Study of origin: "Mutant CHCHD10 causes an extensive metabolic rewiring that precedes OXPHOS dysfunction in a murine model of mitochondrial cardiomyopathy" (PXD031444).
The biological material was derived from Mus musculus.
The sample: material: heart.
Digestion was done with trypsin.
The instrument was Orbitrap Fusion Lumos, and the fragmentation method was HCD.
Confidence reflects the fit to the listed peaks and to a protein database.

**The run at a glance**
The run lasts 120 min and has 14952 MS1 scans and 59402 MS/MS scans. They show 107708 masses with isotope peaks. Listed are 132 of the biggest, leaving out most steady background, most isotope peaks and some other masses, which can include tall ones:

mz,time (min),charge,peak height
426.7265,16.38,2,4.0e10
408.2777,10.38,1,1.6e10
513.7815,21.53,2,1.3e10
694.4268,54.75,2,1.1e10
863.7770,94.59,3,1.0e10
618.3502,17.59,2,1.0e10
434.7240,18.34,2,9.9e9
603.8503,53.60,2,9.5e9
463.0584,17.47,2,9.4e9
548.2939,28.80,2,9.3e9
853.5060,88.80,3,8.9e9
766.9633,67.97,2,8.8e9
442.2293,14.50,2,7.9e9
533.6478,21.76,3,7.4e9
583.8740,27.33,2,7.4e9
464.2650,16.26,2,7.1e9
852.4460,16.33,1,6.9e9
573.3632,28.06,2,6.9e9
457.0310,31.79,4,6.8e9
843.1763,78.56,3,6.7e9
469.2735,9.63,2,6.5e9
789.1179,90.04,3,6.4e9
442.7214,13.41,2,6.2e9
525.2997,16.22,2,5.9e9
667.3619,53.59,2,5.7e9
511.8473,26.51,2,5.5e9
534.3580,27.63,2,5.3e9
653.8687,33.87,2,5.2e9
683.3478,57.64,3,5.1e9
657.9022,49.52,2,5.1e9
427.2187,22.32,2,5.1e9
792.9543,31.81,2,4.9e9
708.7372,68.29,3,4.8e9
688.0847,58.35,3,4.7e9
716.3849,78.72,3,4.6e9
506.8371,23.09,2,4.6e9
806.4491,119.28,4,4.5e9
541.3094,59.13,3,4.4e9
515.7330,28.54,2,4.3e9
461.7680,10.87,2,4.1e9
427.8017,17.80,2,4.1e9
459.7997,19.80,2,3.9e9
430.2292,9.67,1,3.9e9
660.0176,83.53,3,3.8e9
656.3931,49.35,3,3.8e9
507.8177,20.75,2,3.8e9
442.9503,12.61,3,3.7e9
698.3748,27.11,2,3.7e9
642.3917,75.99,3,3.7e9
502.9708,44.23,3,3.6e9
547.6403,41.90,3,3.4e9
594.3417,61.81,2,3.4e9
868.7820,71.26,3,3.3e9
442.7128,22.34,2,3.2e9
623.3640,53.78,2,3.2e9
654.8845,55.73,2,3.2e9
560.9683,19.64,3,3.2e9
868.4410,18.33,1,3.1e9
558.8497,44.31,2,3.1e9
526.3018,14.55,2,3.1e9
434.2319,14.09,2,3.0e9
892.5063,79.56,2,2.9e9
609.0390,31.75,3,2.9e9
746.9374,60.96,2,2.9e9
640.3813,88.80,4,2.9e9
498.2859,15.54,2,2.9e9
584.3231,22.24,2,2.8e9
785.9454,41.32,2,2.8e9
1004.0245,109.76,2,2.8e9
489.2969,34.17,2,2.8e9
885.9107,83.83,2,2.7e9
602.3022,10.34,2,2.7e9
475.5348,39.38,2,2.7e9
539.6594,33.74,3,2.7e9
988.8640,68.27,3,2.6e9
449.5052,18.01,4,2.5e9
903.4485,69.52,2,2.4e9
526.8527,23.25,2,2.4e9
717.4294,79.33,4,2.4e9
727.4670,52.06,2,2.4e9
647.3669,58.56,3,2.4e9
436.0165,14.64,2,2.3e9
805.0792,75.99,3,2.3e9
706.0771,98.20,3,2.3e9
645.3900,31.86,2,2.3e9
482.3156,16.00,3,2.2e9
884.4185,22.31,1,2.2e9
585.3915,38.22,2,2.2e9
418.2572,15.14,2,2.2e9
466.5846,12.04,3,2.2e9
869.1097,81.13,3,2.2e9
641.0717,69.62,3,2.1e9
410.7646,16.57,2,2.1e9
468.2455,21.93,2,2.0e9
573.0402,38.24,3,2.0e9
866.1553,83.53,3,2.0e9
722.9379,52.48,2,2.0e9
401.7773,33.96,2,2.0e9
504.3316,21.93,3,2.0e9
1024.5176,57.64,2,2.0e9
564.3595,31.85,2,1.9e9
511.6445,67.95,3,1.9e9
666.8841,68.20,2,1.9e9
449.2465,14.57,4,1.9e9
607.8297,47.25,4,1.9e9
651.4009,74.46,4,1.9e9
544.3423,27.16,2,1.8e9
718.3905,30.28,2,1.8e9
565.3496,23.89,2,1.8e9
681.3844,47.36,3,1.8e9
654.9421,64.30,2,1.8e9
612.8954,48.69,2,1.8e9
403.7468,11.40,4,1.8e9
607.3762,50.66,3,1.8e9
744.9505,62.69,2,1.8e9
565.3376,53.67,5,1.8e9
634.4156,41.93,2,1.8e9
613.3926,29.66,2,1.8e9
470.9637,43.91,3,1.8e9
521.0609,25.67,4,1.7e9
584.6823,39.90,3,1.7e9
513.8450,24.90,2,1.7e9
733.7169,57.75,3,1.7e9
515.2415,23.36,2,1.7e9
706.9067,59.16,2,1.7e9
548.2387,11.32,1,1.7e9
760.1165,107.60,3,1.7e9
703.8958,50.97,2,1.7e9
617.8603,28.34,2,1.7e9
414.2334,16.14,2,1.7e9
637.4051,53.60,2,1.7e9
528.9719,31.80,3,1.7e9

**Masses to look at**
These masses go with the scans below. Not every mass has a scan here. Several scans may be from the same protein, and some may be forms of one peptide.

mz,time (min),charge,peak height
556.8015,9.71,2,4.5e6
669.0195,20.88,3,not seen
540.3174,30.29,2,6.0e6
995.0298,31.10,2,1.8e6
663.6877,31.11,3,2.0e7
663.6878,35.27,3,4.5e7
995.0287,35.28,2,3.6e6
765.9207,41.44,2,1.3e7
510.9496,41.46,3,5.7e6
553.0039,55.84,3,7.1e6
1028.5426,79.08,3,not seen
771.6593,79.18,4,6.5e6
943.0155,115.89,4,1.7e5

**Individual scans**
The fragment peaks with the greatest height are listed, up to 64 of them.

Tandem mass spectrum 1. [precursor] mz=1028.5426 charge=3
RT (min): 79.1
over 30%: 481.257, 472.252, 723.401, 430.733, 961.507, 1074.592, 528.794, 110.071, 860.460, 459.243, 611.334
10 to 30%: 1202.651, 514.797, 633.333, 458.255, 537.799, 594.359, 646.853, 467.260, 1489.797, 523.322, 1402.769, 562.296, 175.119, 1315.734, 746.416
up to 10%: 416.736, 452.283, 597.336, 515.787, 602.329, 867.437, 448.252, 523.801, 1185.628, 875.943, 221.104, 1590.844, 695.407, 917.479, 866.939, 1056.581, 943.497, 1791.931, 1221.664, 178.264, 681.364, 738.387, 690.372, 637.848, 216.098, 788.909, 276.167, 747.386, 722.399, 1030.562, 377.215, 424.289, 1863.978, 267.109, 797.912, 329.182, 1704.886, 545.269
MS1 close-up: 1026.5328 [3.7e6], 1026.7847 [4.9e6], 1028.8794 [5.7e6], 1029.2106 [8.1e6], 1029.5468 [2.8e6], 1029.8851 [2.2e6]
Potential peptides:
1. [+304.2071]-FAAEHTIFASNTSSLQITNIANATTR (prob. 0.85)
2. [+304.2071]-FAAEHTIFASNTSSLQTINIANATTR (prob. 0.10)
Two adjacent residues could be the other way round.
Annotated peaks, assuming the first:
ion	m/z
y1+	175.119
y2+	276.167
y3+	377.215
y4+	448.252
y5+	562.296
y6+	633.333
y7+	746.416
y11+	1202.651
y12+	1315.734
y13+	1402.769
y14+	1489.797
y15+	1590.844
y16+	1704.886
y17+	1791.931
b1+	452.283
b2+	523.322
b3+	594.359
b4+	723.401
b5+	860.460
b5++	430.733
b6+	961.507
b6++	481.257
b7+	1074.592
b7++	537.799
b8+	1221.664
b8++	611.334
b9++	646.853
b10++	690.372
b11++	747.386
b12++	797.912
y5-NH3+	545.269
y11-NH3+	1185.628
b6-H2O+	943.497
b6-H2O++	472.252
b7-H2O+	1056.581
b7-H2O++	528.794
b8-H2O++	602.329
b9-H2O++	637.848
b10-H2O++	681.364
b11-H2O++	738.387
b12-H2O++	788.909
b14-H2O++	875.943
a1+	424.289
a4+	695.407
internal-NT	216.098
internal-EH	267.109
internal-SLQ	329.182
H immonium	110.071

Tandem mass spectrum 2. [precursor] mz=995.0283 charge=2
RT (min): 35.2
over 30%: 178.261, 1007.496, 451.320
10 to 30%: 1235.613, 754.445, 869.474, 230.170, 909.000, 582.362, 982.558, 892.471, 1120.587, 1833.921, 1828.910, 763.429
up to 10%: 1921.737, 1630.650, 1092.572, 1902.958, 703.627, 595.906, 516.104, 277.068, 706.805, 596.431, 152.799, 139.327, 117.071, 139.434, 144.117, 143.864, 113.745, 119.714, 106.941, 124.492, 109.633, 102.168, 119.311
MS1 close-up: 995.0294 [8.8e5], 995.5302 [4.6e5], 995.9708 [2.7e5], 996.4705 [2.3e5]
Potential peptides:
1. GDASK[+304.2071]EDIDTAMK[+304.2071] (prob. 0.99)
Annotated peaks:
ion	m/z
y1+	451.320
y2+	582.362
y4+	754.445
y5+	869.474
y6+	982.558
y11++	909.000
b5+	763.429
b6+	892.471
b7+	1007.496
b8+	1120.587
b9+	1235.613

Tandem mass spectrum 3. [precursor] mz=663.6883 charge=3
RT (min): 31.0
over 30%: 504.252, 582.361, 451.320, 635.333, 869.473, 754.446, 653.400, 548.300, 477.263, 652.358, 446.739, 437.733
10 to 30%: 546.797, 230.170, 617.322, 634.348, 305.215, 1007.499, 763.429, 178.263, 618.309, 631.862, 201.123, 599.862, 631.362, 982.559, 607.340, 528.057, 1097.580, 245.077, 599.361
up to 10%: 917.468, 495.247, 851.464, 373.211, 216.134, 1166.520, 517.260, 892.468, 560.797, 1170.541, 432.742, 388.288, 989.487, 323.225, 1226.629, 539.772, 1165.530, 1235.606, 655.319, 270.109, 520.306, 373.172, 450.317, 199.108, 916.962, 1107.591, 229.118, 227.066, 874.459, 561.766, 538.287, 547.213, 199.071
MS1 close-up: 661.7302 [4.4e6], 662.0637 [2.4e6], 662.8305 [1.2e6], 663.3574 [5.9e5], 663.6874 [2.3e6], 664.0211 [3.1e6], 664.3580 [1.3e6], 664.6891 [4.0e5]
Same neutral mass as scan 2, at another charge, but 4 min earlier. Shared peaks include scan 2's b6+, b7+, b9+, y1+, y2+, y4+, y5+ and y6+.
Potential peptides:
1. GDASK[+304.2071]EDIDTAMK[+304.2071] (prob. 0.99)
Annotated peaks:
ion	m/z
y1+	451.320
y2+	582.361
y3+	653.400
y4+	754.446
y5+	869.473
y6+	982.559
y7+	1097.580
y8+	1226.629
b5+	763.429
b6+	892.468
b6++	446.739
b7+	1007.499
b7++	504.252
b8++	560.797
b9+	1235.606
b9++	618.309
y5-H2O+	851.464
b5-H2O++	373.211
b6-H2O+	874.459
b6-H2O++	437.733
b7-H2O+	989.487
b7-H2O++	495.247
internal-DI-CO	201.123
internal-ED-H2O	227.066
internal-DI	229.118
internal-ED	245.077
intact tag	305.215

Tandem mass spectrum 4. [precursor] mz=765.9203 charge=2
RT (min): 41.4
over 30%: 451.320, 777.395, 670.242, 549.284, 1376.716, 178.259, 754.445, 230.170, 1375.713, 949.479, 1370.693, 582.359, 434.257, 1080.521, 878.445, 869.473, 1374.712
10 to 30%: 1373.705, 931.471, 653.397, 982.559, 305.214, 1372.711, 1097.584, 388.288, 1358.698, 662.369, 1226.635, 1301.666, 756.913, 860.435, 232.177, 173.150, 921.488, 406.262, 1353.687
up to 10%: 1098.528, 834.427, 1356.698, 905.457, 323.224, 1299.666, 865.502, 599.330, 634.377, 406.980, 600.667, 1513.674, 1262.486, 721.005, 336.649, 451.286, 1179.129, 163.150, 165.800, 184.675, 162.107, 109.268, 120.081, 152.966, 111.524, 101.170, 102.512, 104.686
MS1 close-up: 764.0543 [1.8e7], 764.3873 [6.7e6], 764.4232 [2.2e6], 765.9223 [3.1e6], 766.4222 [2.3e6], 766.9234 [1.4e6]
Relative to scan 2, the neutral mass is about 458.22 Da lighter. The peaks in common include that scan's y1+, y2+, y4+, y5+ and y6+. Shifted by that mass: that scan's b6+ to 434.257 (b1+ here), b7+ to 549.284 (b2+ here), b8+ to 662.369 (b3+ here), b9+ to 777.395 (b4+ here).
Potential peptides:
1. [+304.2071]-EDIDTAMK[+304.2071] (prob. 0.99)
Annotated peaks:
ion	m/z
y1+	451.320
y2+	582.359
y3+	653.397
y4+	754.445
y5+	869.473
y6+	982.559
y7+	1097.584
b1+	434.257
b2+	549.284
b3+	662.369
b4+	777.395
b5+	878.445
b6+	949.479
b7+	1080.521
b5-H2O+	860.435
b6-H2O+	931.471
a1+	406.262
a3+	634.377
a6+	921.488
p-H2O++	756.913
intact tag	305.214

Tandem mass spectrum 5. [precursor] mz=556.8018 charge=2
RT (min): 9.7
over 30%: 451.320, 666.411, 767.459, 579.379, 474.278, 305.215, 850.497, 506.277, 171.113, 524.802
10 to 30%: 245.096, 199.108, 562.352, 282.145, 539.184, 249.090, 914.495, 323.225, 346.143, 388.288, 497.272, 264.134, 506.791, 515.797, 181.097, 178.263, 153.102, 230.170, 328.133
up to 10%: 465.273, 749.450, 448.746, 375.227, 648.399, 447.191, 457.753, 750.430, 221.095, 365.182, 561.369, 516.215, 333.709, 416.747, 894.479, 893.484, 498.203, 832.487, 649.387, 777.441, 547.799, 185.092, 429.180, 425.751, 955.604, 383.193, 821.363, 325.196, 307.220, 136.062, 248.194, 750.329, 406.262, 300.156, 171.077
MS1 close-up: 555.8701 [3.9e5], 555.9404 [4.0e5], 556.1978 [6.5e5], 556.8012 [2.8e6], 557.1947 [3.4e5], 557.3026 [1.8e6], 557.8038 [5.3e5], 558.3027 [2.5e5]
Potential peptides:
1. TPM[+15.9949]TSQK[+304.2071] (prob. 0.99)
Annotated peaks:
ion	m/z
y1+	451.320
y2+	579.379
y3+	666.411
y4+	767.459
y5+	914.495
y5++	457.753
y6++	506.277
b2+	199.108
b3+	346.143
b4+	447.191
y2-H2O+	561.369
y2-NH3+	562.352
y3-H2O+	648.399
y3-NH3+	649.387
y4-H2O+	749.450
y4-NH3+	750.430
y4-H2O++	375.227
y5-CH4SO+	850.497
y5-CH4SO++	425.751
y5-H2O++	448.746
y6-CH4SO++	474.278
y6-H2O++	497.272
b2-H2O+	181.097
b3-CH4SO+	282.145
b3-H2O+	328.133
b4-CH4SO+	383.193
b4-H2O+	429.180
b5-H2O+	516.215
a2+	171.113
p-CH4SO++	524.802
p-H2O++	547.799
internal-M[+15.9949]T-CO	221.095
internal-PM[+15.9949]	245.096
internal-M[+15.9949]T	249.090
intact tag	305.215

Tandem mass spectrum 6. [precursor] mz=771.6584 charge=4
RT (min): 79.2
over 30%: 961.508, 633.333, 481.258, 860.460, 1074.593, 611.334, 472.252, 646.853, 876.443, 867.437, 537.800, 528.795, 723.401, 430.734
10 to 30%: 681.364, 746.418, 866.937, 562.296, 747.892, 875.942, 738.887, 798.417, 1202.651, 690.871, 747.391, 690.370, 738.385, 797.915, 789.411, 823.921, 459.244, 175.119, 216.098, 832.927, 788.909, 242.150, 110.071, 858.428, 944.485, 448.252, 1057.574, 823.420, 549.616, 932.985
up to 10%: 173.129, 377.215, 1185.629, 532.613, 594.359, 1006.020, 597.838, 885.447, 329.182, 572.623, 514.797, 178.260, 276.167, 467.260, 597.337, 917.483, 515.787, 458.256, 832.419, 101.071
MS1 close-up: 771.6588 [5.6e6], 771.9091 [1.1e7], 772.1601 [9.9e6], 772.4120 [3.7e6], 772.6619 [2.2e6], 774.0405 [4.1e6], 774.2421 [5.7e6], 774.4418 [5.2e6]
The same neutral mass as scan 1, in a different charge state and at about the same time. The peaks in common include that scan's y1+, y2+, y3+, y4+, y5+, y6+, y7+ and y11+.
Potential peptides:
1. [+304.2071]-FAAEHTIFASNTSSLQITNIANATTR (prob. 0.99)
Annotated peaks:
ion	m/z
y1+	175.119
y2+	276.167
y3+	377.215
y4+	448.252
y5+	562.296
y6+	633.333
y7+	746.418
y11+	1202.651
b3+	594.359
b4+	723.401
b5+	860.460
b5++	430.734
b6+	961.508
b6++	481.258
b7+	1074.593
b7++	537.800
b8++	611.334
b9++	646.853
b10++	690.370
b11++	747.391
b12++	797.915
y9-NH3+	944.485
y10-NH3+	1057.574
y11-NH3+	1185.629
b6-H2O++	472.252
b7-H2O++	528.795
b10-H2O++	681.364
b11-H2O++	738.385
b12-H2O++	788.909
b13-H2O++	832.419
b14-H2O++	875.942
internal-NT	216.098
internal-LQ	242.150
internal-SLQ	329.182
Q immonium	101.071
H immonium	110.071
b10++ isotope	690.871
b11-H2O++ isotope	738.887
b11++ isotope	747.892
b12-H2O++ isotope	789.411
b12++ isotope	798.417
b13-H2O++ isotope	832.927
b14-H2O++ isotope	876.443

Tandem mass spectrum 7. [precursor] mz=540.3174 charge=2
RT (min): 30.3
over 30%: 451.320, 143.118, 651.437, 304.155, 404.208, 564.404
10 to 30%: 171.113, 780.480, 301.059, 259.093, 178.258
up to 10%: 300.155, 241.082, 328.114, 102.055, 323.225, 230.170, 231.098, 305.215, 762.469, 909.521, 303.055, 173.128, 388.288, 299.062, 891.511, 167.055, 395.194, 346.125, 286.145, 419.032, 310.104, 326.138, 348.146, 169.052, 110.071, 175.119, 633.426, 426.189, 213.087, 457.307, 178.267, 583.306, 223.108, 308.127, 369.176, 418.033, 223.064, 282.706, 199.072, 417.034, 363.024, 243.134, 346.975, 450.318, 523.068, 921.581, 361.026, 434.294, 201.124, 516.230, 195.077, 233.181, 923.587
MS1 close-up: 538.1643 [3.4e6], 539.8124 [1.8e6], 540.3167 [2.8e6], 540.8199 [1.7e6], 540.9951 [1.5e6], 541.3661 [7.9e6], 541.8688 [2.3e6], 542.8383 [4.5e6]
Potential peptides:
1. GIEESLK[+304.2071] (prob. 0.98)
Annotated peaks:
ion	m/z
y1+	451.320
y2+	564.404
y3+	651.437
y4+	780.480
y5+	909.521
b2+	171.113
b3+	300.155
b5+	516.230
y1-NH3+	434.294
y3-H2O+	633.426
y4-H2O+	762.469
y5-H2O+	891.511
a2+	143.118
internal-SL-CO	173.128
internal-SL	201.124
internal-EE-CO	231.098
internal-EE-H2O	241.082
internal-IE	243.134
internal-EE	259.093
internal-EES-H2O	328.114
internal-EES	346.125
E immonium	102.055
intact tag	305.215

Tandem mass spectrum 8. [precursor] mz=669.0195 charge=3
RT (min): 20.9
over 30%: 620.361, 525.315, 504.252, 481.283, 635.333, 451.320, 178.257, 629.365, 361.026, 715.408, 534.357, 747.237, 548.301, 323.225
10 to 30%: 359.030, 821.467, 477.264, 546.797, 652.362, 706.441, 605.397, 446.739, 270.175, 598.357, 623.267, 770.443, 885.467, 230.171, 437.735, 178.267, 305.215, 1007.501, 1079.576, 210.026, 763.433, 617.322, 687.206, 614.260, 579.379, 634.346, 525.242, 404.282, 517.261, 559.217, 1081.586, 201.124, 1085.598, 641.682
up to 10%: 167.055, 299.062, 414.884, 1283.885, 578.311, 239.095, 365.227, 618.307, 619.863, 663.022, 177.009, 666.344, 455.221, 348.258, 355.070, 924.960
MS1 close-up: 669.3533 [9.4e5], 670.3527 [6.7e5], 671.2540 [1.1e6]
Relative to scan 3, the neutral mass is about 15.99 Da heavier. Shared peaks include scan 3's b5+, b6++, b7+, b7++, b9++ and y1+. Moved by the same mass: scan 3's y2+ to 598.357, y4+ to 770.443, y5+ to 885.467.
Potential peptides:
1. GDASK[+304.2071]EDIDTAM[+15.9949]K[+304.2071] (prob. 0.99)
Annotated peaks:
ion	m/z
y1+	451.320
y2+	598.357
y4+	770.443
y5+	885.467
b5+	763.433
b6++	446.739
b7+	1007.501
b7++	504.252
b9++	618.307
y2-CH4SO+	534.357
y3-CH4SO+	605.397
y3-NH3+	652.362
y4-CH4SO+	706.441
y5-CH4SO+	821.467
b6-H2O++	437.735
p-H2O+++	663.022
intact tag	305.215

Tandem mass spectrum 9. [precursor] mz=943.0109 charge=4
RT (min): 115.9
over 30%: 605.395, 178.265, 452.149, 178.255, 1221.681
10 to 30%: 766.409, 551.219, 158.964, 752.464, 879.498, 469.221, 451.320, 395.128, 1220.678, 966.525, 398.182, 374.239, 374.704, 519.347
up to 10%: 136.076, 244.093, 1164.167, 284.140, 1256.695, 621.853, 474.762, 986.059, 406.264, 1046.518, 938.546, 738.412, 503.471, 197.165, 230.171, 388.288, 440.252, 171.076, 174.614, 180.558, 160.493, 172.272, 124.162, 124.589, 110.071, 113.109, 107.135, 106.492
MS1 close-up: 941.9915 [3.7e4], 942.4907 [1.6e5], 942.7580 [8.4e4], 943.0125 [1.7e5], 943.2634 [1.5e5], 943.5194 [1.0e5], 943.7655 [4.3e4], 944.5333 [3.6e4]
Potential peptides:
1. [+304.2071]-TLSC[+57.0215]LSTSTDAASVVHSTDLVVEAIVENLK[+304.2071] via the M+1 peak (prob. 0.90)
Annotated peaks:
ion	m/z
y1+	451.320
y15++	986.059
y19++	1164.167
b1+	406.264
b2+	519.347
b4+	766.409
b5+	879.498
b6+	966.525
a4+	738.412
H immonium	110.071

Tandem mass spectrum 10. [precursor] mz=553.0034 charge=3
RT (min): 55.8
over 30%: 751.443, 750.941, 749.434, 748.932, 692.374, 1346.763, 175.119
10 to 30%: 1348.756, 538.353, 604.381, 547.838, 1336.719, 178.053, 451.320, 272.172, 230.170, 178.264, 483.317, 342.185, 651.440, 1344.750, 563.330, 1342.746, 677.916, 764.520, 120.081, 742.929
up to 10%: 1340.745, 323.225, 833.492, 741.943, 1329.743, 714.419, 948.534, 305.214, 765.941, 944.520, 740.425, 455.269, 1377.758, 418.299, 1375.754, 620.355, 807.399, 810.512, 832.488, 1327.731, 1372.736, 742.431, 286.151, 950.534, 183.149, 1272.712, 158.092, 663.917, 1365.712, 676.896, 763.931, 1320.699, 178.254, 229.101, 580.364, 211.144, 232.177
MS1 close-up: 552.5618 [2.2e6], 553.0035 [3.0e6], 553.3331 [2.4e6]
Potential peptides:
1. [+304.2071]-LK[+304.2071]N[+0.9840]ELFQR (prob. 0.99)
Annotated peaks:
ion	m/z
y1+	175.119
y4+	563.330
y5+	692.374
y6+	807.399
y7++	620.355
b1+	418.299
b3++	483.317
b4++	547.838
b5++	604.381
b6++	677.916
b7++	741.943
y1-NH3+	158.092
y2-NH3+	286.151
F immonium	120.081
intact tag	305.214

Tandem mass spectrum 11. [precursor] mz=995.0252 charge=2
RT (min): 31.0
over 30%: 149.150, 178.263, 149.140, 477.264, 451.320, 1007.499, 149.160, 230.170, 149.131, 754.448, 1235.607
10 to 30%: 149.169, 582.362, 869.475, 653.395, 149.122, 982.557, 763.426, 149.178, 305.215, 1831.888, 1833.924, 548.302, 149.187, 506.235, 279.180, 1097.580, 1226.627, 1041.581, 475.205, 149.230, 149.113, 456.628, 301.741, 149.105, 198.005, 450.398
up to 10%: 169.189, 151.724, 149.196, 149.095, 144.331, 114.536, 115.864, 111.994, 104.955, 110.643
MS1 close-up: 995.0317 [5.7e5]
The same precursor as scan 2, but 4 min earlier. Shared peaks include scan 2's b5+, b7+, b9+, y1+, y2+, y4+, y5+ and y6+.
Potential peptides:
1. GDASK[+304.2071]EDIDTAMK[+304.2071] (prob. 0.99)
Annotated peaks:
ion	m/z
y1+	451.320
y2+	582.362
y3+	653.395
y4+	754.448
y5+	869.475
y6+	982.557
y7+	1097.580
y8+	1226.627
b5+	763.426
b7+	1007.499
b9+	1235.607
intact tag	305.215

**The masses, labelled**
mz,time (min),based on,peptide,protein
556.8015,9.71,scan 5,TPM[+15.9949]TSQK[+304.2071],Hadh
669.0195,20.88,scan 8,GDASK[+304.2071]EDIDTAM[+15.9949]K[+304.2071],Hadh
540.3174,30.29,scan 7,GIEESLK[+304.2071],Hadh
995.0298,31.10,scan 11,GDASK[+304.2071]EDIDTAMK[+304.2071],Hadh
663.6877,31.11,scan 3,GDASK[+304.2071]EDIDTAMK[+304.2071],Hadh
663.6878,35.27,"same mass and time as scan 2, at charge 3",GDASK[+304.2071]EDIDTAMK[+304.2071],Hadh
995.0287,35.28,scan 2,GDASK[+304.2071]EDIDTAMK[+304.2071],Hadh
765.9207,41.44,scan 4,[+304.2071]-EDIDTAMK[+304.2071],Hadh
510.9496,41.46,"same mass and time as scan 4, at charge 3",[+304.2071]-EDIDTAMK[+304.2071],Hadh
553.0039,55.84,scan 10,[+304.2071]-LK[+304.2071]N[+0.9840]ELFQR,Hadh
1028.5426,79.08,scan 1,[+304.2071]-FAAEHTIFASNTSSLQITNIANATTR,Hadh
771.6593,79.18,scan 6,[+304.2071]-FAAEHTIFASNTSSLQITNIANATTR,Hadh
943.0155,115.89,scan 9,[+304.2071]-TLSC[+57.0215]LSTSTDAASVVHSTDLVVEAIVENLK[+304.2071] via the M+1 peak,Hadh

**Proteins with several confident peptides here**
- Scans 1, 2, 3, 4, 5, 6, 7, 8, 9, 10 and 11: 7 peptides of Hydroxyacyl-coenzyme A dehydrogenase, mitochondrial (Hadh, Q61425). These scans cover residues 69-75, 96-133, 137-162, 186-192 and 237-249 of its 314 residues.